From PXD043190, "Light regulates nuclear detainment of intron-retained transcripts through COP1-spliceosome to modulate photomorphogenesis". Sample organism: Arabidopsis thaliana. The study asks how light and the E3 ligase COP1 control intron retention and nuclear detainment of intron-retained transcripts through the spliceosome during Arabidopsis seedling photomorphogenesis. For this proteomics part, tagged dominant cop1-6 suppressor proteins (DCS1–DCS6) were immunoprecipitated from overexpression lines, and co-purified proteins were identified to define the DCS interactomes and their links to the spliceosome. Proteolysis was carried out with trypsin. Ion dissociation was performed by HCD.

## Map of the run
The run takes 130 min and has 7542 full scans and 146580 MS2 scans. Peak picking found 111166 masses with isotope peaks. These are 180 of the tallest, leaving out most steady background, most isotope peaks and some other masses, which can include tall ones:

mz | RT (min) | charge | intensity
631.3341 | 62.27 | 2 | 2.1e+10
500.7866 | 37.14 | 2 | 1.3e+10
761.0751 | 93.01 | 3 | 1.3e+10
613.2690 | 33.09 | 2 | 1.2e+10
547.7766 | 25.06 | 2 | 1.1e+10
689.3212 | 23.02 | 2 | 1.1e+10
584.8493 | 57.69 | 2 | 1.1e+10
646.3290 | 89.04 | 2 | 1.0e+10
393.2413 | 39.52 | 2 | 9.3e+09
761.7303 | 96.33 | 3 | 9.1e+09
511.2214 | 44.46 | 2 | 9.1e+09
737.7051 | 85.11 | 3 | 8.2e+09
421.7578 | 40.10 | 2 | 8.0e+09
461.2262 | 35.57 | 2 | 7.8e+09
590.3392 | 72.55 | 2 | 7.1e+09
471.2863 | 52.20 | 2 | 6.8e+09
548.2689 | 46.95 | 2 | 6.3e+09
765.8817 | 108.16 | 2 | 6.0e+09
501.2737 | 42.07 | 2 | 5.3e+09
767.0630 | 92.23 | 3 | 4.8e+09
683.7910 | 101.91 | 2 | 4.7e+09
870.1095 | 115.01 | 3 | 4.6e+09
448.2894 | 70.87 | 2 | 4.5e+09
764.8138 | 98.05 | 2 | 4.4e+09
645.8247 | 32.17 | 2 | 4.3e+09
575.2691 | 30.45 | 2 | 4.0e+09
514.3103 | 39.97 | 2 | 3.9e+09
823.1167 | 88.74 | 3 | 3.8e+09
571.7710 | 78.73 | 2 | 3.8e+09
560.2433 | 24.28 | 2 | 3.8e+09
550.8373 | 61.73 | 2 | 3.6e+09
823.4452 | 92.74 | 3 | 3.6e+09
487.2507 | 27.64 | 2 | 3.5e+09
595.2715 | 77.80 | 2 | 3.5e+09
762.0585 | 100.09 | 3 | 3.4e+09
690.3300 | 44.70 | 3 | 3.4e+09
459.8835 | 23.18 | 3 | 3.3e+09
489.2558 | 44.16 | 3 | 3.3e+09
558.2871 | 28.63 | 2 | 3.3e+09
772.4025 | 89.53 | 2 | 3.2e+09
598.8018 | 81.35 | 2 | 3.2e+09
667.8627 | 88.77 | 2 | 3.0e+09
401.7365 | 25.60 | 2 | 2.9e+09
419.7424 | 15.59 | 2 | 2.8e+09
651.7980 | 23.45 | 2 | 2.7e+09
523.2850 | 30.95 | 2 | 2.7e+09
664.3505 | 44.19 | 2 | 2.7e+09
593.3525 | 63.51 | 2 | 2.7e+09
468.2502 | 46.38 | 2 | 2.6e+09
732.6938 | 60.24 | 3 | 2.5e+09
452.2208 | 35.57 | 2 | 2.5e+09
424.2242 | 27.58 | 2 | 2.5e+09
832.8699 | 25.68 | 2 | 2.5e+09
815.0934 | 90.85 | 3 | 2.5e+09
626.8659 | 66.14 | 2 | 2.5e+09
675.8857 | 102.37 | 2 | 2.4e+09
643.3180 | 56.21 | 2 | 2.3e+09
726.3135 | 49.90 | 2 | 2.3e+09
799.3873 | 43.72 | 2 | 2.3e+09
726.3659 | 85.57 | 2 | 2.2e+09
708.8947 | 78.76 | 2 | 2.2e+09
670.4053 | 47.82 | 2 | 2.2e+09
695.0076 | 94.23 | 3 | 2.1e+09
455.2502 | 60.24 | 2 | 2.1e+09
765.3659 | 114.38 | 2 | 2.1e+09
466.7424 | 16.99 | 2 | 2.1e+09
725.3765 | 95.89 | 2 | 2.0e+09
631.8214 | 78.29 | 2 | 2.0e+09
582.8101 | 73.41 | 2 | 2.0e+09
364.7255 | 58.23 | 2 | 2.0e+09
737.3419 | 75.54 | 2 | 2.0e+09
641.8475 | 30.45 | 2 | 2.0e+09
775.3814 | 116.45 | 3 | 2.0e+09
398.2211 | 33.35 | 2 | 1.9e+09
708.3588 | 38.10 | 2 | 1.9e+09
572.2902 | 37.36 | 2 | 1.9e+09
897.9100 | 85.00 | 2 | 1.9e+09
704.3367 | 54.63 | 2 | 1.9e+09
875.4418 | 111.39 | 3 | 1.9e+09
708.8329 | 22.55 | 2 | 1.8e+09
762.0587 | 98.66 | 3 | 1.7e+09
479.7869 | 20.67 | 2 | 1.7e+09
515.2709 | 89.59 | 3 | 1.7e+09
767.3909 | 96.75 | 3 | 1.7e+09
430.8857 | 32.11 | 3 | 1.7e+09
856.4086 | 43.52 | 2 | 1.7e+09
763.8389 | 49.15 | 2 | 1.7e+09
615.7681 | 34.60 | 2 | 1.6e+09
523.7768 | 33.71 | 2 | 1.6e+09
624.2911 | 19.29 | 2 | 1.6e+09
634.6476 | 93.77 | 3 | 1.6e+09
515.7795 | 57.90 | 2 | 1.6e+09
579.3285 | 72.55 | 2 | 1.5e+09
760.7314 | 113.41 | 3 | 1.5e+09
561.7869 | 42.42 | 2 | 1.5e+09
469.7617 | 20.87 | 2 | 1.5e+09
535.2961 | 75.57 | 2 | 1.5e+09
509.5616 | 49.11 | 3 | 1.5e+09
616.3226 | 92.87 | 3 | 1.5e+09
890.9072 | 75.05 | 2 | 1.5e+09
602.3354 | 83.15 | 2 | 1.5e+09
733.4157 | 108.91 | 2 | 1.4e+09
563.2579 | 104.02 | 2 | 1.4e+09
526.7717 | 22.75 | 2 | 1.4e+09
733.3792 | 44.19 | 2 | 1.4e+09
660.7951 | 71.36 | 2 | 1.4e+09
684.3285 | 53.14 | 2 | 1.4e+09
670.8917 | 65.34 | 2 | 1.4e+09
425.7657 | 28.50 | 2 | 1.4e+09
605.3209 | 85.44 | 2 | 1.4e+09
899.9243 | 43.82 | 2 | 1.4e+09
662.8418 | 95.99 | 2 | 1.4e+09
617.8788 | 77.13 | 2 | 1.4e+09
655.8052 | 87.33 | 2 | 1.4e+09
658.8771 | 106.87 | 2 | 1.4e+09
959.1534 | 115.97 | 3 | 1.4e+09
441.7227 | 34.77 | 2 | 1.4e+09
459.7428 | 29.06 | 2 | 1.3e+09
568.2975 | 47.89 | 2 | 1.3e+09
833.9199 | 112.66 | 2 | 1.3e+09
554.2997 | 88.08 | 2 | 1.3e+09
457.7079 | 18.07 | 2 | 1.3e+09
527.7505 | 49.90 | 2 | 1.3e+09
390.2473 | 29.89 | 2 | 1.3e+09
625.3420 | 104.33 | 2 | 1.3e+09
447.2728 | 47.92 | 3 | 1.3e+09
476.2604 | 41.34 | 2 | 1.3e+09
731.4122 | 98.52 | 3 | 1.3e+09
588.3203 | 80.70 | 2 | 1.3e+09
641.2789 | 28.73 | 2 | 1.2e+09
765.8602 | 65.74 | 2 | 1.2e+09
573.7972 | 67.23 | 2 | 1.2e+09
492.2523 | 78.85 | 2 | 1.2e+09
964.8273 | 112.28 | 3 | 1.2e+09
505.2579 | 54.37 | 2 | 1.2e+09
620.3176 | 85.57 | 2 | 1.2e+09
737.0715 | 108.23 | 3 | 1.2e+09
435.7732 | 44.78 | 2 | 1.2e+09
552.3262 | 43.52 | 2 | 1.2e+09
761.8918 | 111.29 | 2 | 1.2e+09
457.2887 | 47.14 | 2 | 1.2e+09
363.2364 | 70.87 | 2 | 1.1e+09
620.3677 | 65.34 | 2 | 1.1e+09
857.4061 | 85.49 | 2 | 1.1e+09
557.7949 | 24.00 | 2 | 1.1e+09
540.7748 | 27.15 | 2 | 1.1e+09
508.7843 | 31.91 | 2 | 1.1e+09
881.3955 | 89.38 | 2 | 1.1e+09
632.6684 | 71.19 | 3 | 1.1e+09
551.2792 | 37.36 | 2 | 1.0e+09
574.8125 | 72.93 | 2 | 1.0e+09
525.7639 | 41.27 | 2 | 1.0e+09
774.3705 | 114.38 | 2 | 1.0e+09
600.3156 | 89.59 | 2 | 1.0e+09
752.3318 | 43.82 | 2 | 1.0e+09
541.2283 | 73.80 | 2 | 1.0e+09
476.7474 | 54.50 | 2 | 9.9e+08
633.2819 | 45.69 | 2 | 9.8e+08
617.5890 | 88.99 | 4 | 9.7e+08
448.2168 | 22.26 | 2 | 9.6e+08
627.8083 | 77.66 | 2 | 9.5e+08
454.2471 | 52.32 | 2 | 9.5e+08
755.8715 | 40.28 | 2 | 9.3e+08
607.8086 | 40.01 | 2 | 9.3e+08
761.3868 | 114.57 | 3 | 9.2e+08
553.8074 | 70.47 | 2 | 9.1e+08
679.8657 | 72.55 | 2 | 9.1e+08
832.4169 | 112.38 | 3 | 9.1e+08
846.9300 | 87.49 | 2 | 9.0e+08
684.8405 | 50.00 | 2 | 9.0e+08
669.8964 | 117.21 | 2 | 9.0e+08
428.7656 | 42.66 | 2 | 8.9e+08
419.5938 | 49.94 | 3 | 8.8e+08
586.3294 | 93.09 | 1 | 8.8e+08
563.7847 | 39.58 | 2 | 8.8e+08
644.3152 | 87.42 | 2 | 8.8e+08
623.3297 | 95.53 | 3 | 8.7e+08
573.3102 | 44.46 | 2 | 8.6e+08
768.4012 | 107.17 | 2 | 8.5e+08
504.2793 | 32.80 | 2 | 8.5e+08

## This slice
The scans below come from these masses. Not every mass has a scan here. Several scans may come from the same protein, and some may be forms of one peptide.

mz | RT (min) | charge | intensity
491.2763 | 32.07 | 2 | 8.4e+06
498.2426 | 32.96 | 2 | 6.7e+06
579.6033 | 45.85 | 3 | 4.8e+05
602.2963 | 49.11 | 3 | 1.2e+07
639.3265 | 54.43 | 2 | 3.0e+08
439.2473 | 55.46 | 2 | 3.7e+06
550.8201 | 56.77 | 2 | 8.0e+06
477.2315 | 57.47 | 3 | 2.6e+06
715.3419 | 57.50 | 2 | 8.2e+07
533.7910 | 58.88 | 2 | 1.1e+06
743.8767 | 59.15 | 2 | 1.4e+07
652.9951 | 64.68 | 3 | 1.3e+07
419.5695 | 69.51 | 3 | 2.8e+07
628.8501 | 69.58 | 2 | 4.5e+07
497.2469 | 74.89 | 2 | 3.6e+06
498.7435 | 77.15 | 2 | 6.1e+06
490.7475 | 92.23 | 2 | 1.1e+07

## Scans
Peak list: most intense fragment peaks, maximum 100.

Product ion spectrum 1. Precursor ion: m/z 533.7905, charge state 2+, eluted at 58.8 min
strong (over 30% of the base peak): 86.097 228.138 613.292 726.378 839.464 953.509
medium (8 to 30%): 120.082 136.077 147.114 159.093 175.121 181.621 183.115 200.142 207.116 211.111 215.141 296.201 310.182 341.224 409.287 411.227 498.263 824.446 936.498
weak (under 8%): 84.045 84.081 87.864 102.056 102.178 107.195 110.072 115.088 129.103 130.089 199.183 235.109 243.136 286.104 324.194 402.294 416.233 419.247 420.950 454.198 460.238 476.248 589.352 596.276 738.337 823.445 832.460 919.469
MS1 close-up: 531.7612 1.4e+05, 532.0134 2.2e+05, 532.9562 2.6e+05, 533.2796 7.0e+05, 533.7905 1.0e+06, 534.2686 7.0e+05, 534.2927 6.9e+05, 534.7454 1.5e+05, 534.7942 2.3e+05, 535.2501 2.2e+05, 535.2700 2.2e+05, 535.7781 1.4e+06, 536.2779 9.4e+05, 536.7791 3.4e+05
Candidate: LNLIDSTYK [almost certain, 99%]
Assigned peaks:
mz,ion
84.081,imm K-NH3
86.097,imm L/I
129.103,y1-H2O
130.089,y1-NH3
136.077,imm Y
147.114,y1
200.142,a2
211.111,b2-NH3
228.138,b2
310.182,y2
324.194,b3-NH3
341.224,b3
411.227,y3
498.263,y4
613.292,y5
726.378,y6
839.464,y7
953.509,y8

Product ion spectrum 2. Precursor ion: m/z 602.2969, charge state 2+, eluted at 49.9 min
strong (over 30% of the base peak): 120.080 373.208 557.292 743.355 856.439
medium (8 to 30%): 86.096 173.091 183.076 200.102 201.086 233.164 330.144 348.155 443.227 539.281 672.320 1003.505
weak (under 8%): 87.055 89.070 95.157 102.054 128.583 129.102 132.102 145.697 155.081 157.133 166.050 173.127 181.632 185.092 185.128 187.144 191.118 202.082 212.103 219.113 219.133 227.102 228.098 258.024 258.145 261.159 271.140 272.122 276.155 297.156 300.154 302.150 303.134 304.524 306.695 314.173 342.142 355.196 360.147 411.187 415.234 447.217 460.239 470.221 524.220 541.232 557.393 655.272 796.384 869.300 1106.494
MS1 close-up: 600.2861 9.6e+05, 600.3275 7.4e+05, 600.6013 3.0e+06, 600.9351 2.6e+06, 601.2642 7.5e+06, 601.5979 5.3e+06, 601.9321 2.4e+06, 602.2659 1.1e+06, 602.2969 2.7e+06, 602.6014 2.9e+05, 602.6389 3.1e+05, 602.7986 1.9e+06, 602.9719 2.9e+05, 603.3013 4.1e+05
Candidate: EAFLADPSPEK [almost certain, 99%]
Assigned peaks:
mz,ion
86.096,imm L/I
102.054,a1
120.080,imm F
129.102,y1-H2O
157.133,LA-CO internal
173.091,a2
183.076,b2-H2O
185.092,PS internal
185.128,LA internal
191.118,AF-CO internal
201.086,b2
219.113,AF internal
227.102,PE internal
233.164,FL-CO internal
258.145,y2-H2O
261.159,FL internal
276.155,y2
300.154,LAD internal
330.144,b3-H2O
348.155,b3
355.196,y3-H2O
373.208,y3
411.187,PSPE internal
443.227,b4-H2O
460.239,y4
539.281,y5-H2O
557.292,y5
672.320,y6
743.355,y7
856.439,y8
1003.505,y9

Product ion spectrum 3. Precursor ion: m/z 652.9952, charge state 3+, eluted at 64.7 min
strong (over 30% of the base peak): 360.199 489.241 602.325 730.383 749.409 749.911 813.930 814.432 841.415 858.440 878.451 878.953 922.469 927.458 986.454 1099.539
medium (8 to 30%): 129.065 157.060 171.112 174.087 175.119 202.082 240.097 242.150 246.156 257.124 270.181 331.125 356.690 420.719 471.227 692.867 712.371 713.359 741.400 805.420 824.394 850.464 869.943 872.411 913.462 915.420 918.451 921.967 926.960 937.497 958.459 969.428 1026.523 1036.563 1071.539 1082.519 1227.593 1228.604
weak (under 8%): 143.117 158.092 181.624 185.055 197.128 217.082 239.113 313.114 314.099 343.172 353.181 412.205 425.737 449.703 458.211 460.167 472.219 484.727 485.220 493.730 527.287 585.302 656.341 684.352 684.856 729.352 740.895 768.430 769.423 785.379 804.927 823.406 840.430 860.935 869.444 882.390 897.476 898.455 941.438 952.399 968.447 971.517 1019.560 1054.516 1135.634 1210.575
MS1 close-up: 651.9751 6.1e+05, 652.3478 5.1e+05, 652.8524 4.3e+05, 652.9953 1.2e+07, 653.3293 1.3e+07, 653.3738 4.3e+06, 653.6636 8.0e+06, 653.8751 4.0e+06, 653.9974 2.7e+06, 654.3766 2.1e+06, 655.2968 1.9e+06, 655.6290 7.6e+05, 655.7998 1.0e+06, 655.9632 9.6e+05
Candidate: NSEELREGAIQQLENAR [almost certain, 99%]
Assigned peaks:
mz,ion
129.065,GA internal
158.092,y1-NH3
174.087,a2
175.119,y1
185.055,b2-NH3
202.082,b2
217.082,SE internal
242.150,IQ internal
246.156,y2
257.124,QQ internal
313.114,b3-H2O
314.099,b3-NH3
331.125,b3
343.172,y3-NH3
356.690,y6-H2O++
360.199,y3
420.719,y7-H2O++
449.703,b8-NH3++
458.211,b8++
460.167,b4
471.227,y4-H2O
472.219,y4-NH3
484.727,b9-H2O++
485.220,b9-NH3++
489.241,y4
493.730,b9++
585.302,y5-NH3
602.325,y5
684.352,y12-NH3++
684.856,y12-NH3++ isotope
692.867,y12++
712.371,y6-H2O
713.359,y6-NH3
729.352,b6
730.383,y6
740.895,y13-NH3++
741.400,y13-NH3++ isotope
749.409,y13++
749.911,y13++ isotope
804.927,y14-H2O++
805.420,y14-NH3++
813.930,y14++
814.432,y14++ isotope
840.430,y7-H2O
841.415,y7-NH3
858.440,y7
869.444,y15-H2O++
869.943,y15-NH3++
878.451,y15++
878.953,y15++ isotope
913.462,y16-NH3++
915.420,b8
921.967,y16++
922.469,y16++ isotope
958.459,a9
968.447,b9-H2O
969.428,b9-NH3
971.517,y8
986.454,b9
1071.539,a10
1082.519,b10-NH3
1099.539,b10
1210.575,b11-NH3
1227.593,b11
1228.604,b11 isotope

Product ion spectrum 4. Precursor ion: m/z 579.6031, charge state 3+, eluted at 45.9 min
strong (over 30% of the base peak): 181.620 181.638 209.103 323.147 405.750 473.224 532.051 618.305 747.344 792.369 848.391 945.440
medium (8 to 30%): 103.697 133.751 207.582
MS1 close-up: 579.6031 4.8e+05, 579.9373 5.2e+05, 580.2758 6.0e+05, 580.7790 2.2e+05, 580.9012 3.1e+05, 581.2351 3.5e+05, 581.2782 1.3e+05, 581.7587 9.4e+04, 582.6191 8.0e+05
Candidate: AHNPTGVDPTEEQWR [highly likely, 90%]
Assigned peaks:
mz,ion
209.103,b2
323.147,b3
473.224,y7++
618.305,y4
747.344,y5
792.369,b8
848.391,y6
945.440,y7

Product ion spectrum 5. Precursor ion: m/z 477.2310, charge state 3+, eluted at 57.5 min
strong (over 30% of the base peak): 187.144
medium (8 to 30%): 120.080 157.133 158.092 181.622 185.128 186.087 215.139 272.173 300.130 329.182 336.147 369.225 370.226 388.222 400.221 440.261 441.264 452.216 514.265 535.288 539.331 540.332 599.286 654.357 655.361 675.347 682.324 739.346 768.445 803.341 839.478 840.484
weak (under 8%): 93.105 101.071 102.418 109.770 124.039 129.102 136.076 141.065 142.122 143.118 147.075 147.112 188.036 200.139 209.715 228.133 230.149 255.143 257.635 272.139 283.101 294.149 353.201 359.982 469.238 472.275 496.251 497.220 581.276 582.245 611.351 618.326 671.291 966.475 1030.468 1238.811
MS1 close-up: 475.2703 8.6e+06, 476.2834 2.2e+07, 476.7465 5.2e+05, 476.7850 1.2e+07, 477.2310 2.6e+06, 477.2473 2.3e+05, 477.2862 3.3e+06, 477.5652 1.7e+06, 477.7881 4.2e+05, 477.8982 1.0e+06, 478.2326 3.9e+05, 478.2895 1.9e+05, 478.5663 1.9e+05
Candidate: TINANIGM(+15.99)FGTM(+15.99)K [almost certain, 99%]
Assigned peaks:
mz,ion
120.080,imm F
129.102,y1-H2O
147.112,y1
187.144,a2
215.139,b2
230.149,y2-CH4SO
294.149,y2
300.130,NAN internal
329.182,b3
400.221,b4
452.216,y4
496.251,b5-H2O
514.265,b5
535.288,y5-CH4SO
581.276,y5-H2O
599.286,y5
682.324,y6-CH4SO
739.346,y7-CH4SO
803.341,y7
966.475,y9-CH4SO
1030.468,y9

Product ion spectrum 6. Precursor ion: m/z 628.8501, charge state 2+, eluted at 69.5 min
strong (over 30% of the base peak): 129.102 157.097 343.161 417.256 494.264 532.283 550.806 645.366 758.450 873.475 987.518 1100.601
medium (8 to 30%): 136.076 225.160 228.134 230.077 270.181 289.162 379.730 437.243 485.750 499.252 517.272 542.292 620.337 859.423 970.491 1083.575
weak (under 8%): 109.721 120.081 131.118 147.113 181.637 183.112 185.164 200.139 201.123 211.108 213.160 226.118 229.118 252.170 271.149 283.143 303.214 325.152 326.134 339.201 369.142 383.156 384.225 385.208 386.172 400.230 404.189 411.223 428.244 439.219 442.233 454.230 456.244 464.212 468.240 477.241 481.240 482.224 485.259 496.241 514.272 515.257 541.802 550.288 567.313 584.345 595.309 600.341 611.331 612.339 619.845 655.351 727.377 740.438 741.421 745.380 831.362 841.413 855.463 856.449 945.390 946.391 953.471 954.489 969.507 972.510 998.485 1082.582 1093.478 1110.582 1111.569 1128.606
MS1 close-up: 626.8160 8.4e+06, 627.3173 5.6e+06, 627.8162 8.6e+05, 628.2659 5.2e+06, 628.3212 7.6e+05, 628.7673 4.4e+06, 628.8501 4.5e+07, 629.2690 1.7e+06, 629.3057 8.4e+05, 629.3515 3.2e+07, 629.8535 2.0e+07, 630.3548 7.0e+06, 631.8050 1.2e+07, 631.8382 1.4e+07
Candidate: GVLNDLLDNRK [almost certain, 99%]
Assigned peaks:
mz,ion
129.102,a2
147.113,y1
157.097,b2
185.164,VL-CO internal
200.139,LN-CO internal
201.123,DL-CO internal
213.160,VL internal
228.134,LN internal
229.118,DL internal
230.077,ND internal
252.170,b3-H2O
270.181,b3
271.149,NR internal
303.214,y2
343.161,LND internal
379.730,y6++
384.225,b4
400.230,y3-NH3
417.256,y3
437.243,y7++
442.233,VLND internal
456.244,LNDL internal
481.240,b5-H2O
482.224,b5-NH3
485.259,y8-H2O++
485.750,y8-NH3++
494.264,y8++
499.252,b5
514.272,y4-H2O
515.257,y4-NH3
532.283,y4
541.802,y9-H2O++
542.292,y9-NH3++
550.806,y9++
595.309,b6-NH3
600.341,y10++
612.339,b6
619.845,p-H2O++
620.337,p-NH3++
645.366,y5
740.438,y6-H2O
741.421,y6-NH3
758.450,y6
855.463,y7-H2O
856.449,y7-NH3
873.475,y7
954.489,b9
969.507,y8-H2O
970.491,y8-NH3
987.518,y8
1083.575,y9-NH3
1100.601,y9
1110.582,b10

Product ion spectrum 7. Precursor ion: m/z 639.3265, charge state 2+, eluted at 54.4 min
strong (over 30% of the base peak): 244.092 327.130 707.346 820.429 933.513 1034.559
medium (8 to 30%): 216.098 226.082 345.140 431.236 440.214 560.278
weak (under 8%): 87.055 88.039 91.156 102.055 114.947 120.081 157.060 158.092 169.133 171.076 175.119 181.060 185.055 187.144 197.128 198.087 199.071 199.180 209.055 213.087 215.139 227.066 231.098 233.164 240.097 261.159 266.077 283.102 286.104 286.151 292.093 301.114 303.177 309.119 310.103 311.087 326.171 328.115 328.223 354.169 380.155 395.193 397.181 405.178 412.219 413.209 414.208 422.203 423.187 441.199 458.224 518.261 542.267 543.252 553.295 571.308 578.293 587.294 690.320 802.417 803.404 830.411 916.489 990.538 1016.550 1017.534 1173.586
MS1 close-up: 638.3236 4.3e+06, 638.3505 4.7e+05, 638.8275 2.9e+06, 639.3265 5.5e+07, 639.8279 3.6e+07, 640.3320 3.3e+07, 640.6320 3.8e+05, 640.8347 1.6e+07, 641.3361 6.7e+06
Candidate: NETILFEQQR [almost certain, 99%]
Assigned peaks:
mz,ion
87.055,a1
102.055,imm E
120.081,imm F
158.092,y1-NH3
175.119,y1
187.144,TI-CO internal
197.128,TI-H2O internal
213.087,ET-H2O internal
215.139,TI internal
216.098,a2
226.082,b2-H2O
227.066,b2-NH3
231.098,ET internal
233.164,LF-CO internal
244.092,b2
261.159,LF internal
286.151,y2-NH3
303.177,y2
327.130,b3-H2O
328.115,b3-NH3
328.223,TIL internal
345.140,b3
405.178,FEQ internal
414.208,y3-NH3
431.236,y3
440.214,b4-H2O
441.199,b4-NH3
458.224,b4
518.261,LFEQ internal
542.267,y4-H2O
543.252,y4-NH3
553.295,b5-H2O
560.278,y4
571.308,b5
690.320,y5-NH3
707.346,y5
802.417,y6-H2O
803.404,y6-NH3
820.429,y6
916.489,y7-NH3
933.513,y7
1016.550,y8-H2O
1017.534,y8-NH3
1034.559,y8

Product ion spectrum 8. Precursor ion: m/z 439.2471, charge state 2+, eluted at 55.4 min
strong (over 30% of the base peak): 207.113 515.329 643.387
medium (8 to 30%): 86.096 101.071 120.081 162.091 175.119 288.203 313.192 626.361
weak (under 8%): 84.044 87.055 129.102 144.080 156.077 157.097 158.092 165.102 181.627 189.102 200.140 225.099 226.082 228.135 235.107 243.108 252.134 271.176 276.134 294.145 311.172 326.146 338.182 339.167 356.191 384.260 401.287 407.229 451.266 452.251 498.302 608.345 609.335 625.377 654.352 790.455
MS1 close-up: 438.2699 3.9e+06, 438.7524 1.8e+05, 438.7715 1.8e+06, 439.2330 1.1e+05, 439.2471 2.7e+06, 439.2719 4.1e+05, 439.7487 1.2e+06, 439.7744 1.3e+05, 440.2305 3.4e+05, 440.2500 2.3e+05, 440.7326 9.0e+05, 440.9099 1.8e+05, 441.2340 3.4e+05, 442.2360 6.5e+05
Candidate: SFQNLLR [almost certain, 99%]
Assigned peaks:
mz,ion
84.044,imm Q-NH3
86.096,imm L/I
87.055,imm N
101.071,imm Q
120.081,imm F
158.092,y1-NH3
175.119,y1
200.140,NL-CO internal
207.113,a2
228.135,NL internal
235.107,b2
243.108,QN internal
271.176,y2-NH3
276.134,FQ internal
288.203,y2
356.191,QNL internal
384.260,y3-NH3
401.287,y3
498.302,y4-NH3
515.329,y4
626.361,y5-NH3
643.387,y5
790.455,y6

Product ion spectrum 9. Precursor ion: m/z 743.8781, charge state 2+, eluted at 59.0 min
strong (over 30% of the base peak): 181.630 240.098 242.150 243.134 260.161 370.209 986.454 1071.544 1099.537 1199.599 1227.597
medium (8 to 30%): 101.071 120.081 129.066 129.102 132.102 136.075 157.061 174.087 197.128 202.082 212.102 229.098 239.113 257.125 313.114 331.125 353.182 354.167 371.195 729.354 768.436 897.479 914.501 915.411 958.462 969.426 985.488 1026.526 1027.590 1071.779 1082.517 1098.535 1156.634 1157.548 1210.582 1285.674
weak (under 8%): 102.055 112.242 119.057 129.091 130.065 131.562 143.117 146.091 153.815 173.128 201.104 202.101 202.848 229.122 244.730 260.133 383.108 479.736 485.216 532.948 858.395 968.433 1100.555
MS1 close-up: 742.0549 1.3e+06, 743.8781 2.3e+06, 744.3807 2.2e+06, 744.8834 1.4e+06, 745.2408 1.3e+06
Relative to scan 3, this peptide measures about 470.22 Da lighter. Recurring here: that scan's b2, b3, b6, b8, b9, b10 and b11. Shifted by that mass: that scan's y5 to 132.102 (y1 here), y6 to 260.161 (y2 here).
Candidate: NSEELREGAIQQL [almost certain, 99%]
Assigned peaks:
mz,ion
101.071,imm Q
102.055,imm E
129.066,GA internal
132.102,y1
174.087,a2
202.082,b2
242.150,y2-H2O
243.134,y2-NH3
257.125,QQ internal
260.161,y2
313.114,b3-H2O
331.125,b3
370.209,y3-H2O
371.195,y3-NH3
485.216,b9-NH3++
729.354,b6
858.395,b7
897.479,y8-NH3
914.501,y8
915.411,b8
958.462,a9
969.426,b9-NH3
986.454,b9
1027.590,y9
1071.544,a10
1082.517,b10-NH3
1099.537,b10
1156.634,y10
1199.599,a11
1227.597,b11
1285.674,y11

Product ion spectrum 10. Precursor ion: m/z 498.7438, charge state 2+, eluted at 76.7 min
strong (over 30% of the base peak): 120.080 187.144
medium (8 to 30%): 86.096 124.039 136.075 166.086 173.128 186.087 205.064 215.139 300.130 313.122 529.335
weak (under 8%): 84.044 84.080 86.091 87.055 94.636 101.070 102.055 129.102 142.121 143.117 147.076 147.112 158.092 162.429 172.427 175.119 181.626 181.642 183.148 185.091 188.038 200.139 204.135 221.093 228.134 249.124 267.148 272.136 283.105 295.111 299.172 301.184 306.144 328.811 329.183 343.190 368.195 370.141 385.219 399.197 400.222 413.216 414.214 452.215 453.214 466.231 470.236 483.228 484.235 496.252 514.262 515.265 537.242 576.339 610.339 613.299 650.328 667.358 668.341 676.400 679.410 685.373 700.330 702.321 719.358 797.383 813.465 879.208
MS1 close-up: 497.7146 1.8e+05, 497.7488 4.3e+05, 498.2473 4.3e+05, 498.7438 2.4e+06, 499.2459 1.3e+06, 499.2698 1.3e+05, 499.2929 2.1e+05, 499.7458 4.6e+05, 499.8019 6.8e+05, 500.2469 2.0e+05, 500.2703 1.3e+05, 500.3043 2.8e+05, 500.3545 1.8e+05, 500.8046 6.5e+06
Against scan 5, the neutral mass is about 433.20 Da lighter. Shared peaks include that scan's b2, b3, b4 and b5. Shifted by that mass: scan 5's y5 to 166.086 (y1 here), y7 to 370.141 (y3 here).
Candidate: TINANIGM(+15.99)F [almost certain, 99%]
Assigned peaks:
mz,ion
86.096,imm L/I
87.055,imm N
120.080,imm F
158.092,NA-CO internal
166.086,y1
186.087,NA internal
187.144,a2
200.139,IN-CO internal
205.064,GM(+15.99) internal
215.139,b2
228.134,IN internal
249.124,y2-CH4SO
295.111,y2-H2O
299.172,INA internal
300.130,NAN internal
301.184,a3
306.144,y3-CH4SO
313.122,y2
329.183,b3
370.141,y3
400.222,b4
413.216,INAN internal
483.228,y4
496.252,b5-H2O
514.262,b5

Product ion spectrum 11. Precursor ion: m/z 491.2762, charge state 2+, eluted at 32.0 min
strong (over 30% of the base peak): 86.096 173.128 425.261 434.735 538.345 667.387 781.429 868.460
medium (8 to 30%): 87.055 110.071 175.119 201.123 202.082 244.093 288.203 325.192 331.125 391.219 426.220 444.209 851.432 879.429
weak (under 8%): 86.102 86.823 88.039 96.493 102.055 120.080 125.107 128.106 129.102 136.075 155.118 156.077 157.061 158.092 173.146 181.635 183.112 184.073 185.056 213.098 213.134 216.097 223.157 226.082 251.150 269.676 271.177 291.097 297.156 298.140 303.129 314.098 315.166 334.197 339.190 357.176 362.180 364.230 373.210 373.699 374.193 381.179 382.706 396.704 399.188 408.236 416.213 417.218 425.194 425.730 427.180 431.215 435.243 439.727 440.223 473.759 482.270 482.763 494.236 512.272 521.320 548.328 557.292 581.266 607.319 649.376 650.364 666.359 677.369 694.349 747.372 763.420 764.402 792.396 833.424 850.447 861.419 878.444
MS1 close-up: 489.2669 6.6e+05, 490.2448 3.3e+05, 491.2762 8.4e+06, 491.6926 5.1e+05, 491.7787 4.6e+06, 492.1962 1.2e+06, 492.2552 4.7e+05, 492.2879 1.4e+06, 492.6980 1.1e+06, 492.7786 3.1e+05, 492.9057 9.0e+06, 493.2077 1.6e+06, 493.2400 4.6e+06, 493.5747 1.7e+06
Candidate: LSNELHLR [almost certain, 99%]
Assigned peaks:
mz,ion
86.096,imm L/I
87.055,imm N
102.055,imm E
110.071,imm H
158.092,y1-NH3
173.128,a2
175.119,y1
183.112,b2-H2O
184.073,SN-H2O internal
201.123,b2
202.082,SN internal
216.097,NE-CO internal
223.157,LH-CO internal
226.082,NE-H2O internal
244.093,NE internal
251.150,LH internal
269.676,y4++
271.177,y2-NH3
288.203,y2
297.156,b3-H2O
298.140,b3-NH3
315.166,b3
325.192,y5-H2O++
331.125,SNE internal
334.197,y5++
357.176,NEL internal
382.706,y6-NH3++
391.219,y6++
408.236,y3-NH3
416.213,a4
425.261,y3
425.730,y7-H2O++
426.220,y7-NH3++
427.180,b4-NH3
434.735,y7++
444.209,b4
482.270,p-H2O++
482.763,p-NH3++
494.236,NELH internal
521.320,y4-NH3
538.345,y4
557.292,b5
649.376,y5-H2O
650.364,y5-NH3
666.359,a6
667.387,y5
694.349,b6
763.420,y6-H2O
764.402,y6-NH3
781.429,y6
850.447,y7-H2O
851.432,y7-NH3
868.460,y7

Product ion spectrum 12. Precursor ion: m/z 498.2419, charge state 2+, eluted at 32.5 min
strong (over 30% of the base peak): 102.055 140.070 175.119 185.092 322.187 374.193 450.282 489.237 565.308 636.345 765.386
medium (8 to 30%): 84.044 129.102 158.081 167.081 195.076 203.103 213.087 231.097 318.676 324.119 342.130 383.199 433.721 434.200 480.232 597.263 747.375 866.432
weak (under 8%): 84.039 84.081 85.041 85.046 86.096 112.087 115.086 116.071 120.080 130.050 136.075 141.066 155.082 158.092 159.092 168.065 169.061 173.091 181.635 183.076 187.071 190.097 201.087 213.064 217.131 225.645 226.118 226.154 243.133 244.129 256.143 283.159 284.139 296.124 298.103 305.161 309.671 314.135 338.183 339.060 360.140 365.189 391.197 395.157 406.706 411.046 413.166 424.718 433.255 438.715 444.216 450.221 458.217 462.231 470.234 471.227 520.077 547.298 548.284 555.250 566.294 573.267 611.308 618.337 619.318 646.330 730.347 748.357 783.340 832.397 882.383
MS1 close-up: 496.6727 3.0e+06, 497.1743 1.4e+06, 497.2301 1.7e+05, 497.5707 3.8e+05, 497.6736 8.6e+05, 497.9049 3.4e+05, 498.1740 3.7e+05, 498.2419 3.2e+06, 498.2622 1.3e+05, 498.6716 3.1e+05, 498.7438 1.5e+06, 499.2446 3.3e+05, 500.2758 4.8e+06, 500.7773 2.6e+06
Candidate: ETEADKFR [almost certain, 99%]
Assigned peaks:
mz,ion
84.044,imm E-H2O
84.081,imm K-NH3
85.046,imm E-H2O isotope
102.055,a1
112.087,imm R-NH3
120.080,imm F
158.092,y1-NH3
173.091,EA-CO internal
175.119,y1
183.076,EA-H2O internal
187.071,AD internal
201.087,EA internal
203.103,a2
213.087,b2-H2O
231.097,b2
244.129,DK internal
283.159,y4++
305.161,y2-NH3
309.671,y5-H2O++
318.676,y5++
322.187,y2
342.130,b3-H2O
360.140,b3
374.193,y6-H2O++
383.199,y6++
391.197,DKF internal
413.166,b4-H2O
424.718,y7-H2O++
433.255,y3-NH3
433.721,y7++
450.282,y3
462.231,ADKF internal
489.237,p-H2O++
547.298,y4-H2O
548.284,y4-NH3
565.308,y4
618.337,y5-H2O
619.318,y5-NH3
636.345,y5
747.375,y6-H2O
748.357,y6-NH3
765.386,y6
866.432,y7

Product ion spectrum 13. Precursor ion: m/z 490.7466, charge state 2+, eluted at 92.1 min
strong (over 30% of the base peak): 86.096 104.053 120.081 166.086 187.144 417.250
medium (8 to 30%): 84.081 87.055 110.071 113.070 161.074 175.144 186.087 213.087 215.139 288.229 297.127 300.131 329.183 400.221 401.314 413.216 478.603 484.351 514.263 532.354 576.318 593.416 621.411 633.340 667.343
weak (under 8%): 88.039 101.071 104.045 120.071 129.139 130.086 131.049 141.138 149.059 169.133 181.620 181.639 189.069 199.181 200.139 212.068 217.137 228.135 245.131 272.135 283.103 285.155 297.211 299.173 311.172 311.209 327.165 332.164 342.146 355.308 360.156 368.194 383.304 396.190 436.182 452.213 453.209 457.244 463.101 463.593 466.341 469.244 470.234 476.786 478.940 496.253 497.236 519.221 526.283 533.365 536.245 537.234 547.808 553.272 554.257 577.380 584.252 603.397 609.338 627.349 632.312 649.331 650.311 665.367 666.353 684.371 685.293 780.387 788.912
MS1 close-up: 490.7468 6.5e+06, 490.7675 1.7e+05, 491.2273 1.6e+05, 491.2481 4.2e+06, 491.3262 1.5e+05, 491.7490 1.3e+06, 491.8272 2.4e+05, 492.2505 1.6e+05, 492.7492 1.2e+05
Compared with scan 10, this peptide measures about 15.99 Da lighter. The peaks in common include scan 10's b2, b3, b4, b5 and y1. Shifted by that mass: scan 10's y2 to 297.127.
Candidate: TINANIGMF [almost certain, 99%]
Assigned peaks:
mz,ion
86.096,imm L/I
87.055,imm N
104.053,imm M
120.081,imm F
161.074,GM-CO internal
166.086,y1
186.087,NA internal
187.144,a2
189.069,GM internal
200.139,IN-CO internal
215.139,b2
228.135,IN internal
285.155,NIG internal
297.127,y2
299.173,INA internal
300.131,NAN internal
311.172,b3-H2O
329.183,b3
400.221,b4
413.216,INAN internal
496.253,b5-H2O
497.236,b5-NH3
514.263,b5
609.338,b6-H2O
627.349,b6
666.353,b7-H2O
667.343,b7-NH3
684.371,b7

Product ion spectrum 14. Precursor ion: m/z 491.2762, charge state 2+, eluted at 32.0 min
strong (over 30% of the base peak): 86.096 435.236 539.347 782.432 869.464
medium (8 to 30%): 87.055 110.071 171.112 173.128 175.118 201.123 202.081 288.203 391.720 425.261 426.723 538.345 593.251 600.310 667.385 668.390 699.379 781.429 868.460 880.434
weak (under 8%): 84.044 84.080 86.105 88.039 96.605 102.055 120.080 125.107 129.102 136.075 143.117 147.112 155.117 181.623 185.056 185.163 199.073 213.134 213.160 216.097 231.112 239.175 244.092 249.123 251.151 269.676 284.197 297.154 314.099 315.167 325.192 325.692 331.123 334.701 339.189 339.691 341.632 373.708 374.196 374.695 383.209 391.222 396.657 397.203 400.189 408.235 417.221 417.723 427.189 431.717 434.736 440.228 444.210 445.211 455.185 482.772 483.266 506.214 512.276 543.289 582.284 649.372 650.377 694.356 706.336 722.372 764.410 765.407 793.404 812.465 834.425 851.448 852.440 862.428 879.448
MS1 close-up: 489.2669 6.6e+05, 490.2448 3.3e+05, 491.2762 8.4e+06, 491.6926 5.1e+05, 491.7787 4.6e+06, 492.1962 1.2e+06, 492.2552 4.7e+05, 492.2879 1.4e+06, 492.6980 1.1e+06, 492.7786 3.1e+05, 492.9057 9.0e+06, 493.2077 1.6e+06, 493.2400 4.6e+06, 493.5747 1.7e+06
Same precursor as scan 11 and at about the same time. The peaks in common include that scan's y3, y4, y4++, y5, y6, y6++, y7 and y7++.
Candidate: LSNELHLR [almost certain, 99%]
Assigned peaks:
mz,ion
84.044,imm E-H2O
86.096,imm L/I
87.055,imm N
102.055,imm E
110.071,imm H
173.128,a2
175.118,y1
201.123,b2
269.676,y4++
288.203,y2
297.154,b3-H2O
315.167,b3
325.192,y5-H2O++
331.123,SNE internal
391.222,y6++
408.235,y3-NH3
425.261,y3
434.736,y7++
444.210,b4
538.345,y4
649.372,y5-H2O
667.385,y5
694.356,b6
764.410,y6-NH3
781.429,y6
868.460,y7

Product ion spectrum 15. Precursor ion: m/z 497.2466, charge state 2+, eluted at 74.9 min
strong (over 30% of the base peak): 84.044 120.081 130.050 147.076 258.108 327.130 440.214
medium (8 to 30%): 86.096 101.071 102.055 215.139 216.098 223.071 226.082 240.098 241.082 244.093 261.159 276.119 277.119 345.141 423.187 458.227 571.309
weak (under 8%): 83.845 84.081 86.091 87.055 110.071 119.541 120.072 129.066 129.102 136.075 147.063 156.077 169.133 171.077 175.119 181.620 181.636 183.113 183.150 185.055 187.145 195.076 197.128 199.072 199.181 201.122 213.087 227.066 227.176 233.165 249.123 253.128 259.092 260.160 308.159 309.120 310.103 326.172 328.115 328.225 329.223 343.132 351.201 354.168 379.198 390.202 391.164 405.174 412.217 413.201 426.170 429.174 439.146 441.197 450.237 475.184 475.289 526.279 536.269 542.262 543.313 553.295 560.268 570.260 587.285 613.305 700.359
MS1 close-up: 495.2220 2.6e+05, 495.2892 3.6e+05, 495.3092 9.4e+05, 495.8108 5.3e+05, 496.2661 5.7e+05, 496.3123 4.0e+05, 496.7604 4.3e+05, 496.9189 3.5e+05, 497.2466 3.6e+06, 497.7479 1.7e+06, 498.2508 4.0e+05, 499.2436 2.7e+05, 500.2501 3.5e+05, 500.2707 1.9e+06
Relative to scan 7, the neutral mass is about 284.16 Da lighter. Recurring here: that scan's b2, b3, b4 and b5. Shifted by that mass: that scan's y3 to 147.076 (y1 here), y4 to 276.119 (y2 here), y5 to 423.187 (y3 here), y6 to 536.269 (y4 here).
Candidate: NETILFEQ [almost certain, 99%]
Assigned peaks:
mz,ion
84.044,imm E-H2O
86.096,imm L/I
87.055,a1
101.071,imm Q
102.055,imm E
120.081,imm F
129.066,y1-H2O
130.050,y1-NH3
147.076,y1
187.145,TI-CO internal
197.128,TI-H2O internal
199.181,IL-CO internal
215.139,TI internal
216.098,a2
226.082,b2-H2O
227.066,b2-NH3
227.176,IL internal
233.165,LF-CO internal
244.093,b2
249.123,FE-CO internal
258.108,y2-H2O
259.092,y2-NH3
261.159,LF internal
276.119,y2
277.119,FE internal
327.130,b3-H2O
328.115,b3-NH3
328.225,TIL internal
345.141,b3
390.202,LFE internal
405.174,y3-H2O
423.187,y3
440.214,b4-H2O
441.197,b4-NH3
458.227,b4
475.289,TILF internal
536.269,y4
543.313,a5
553.295,b5-H2O
571.309,b5
700.359,b6-H2O

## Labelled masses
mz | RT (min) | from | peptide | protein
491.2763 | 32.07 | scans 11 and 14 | LSNELHLR | atpF
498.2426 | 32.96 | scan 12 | ETEADKFR | atpF
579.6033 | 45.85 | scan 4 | AHNPTGVDPTEEQWR | ASP1
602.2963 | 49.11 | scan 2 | EAFLADPSPEK | ASP1
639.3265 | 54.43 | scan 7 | NETILFEQQR | atpF
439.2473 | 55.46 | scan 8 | SFQNLLR | hypothetical protein (A0A7G2F8W7)
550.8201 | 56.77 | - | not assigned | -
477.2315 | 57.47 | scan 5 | TINANIGM(+15.99)FGTM(+15.99)K | atpF
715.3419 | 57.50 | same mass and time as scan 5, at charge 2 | TINANIGM(+15.99)FGTM(+15.99)K | atpF
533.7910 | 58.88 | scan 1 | LNLIDSTYK | atpF (or a close relative)
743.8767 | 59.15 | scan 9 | NSEELREGAIQQL | atpF
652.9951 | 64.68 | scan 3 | NSEELREGAIQQLENAR | atpF
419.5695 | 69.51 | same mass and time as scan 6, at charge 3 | GVLNDLLDNRK | atpF
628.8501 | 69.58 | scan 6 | GVLNDLLDNRK | atpF
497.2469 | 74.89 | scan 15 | NETILFEQ | atpF
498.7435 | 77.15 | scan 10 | TINANIGM(+15.99)F | atpF
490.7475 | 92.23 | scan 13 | TINANIGMF | atpF

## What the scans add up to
- Scans 1, 3, 5, 6, 7, 9, 10, 11, 12, 13, 14 and 15: 10 peptides of ATP synthase subunit b, chloroplastic (atpF, P56759). These scans cover residues 47-57, 66-82, 89-96, 108-116, 126-135 and 160-180 of its 184 residues. 1 of the peptides could also come from a close relative.
- Scans 2 and 4: 2 peptides of Aspartate aminotransferase, mitochondrial (ASP1, P46643). These scans cover residues 49-59 and 211-225 of its 430 residues.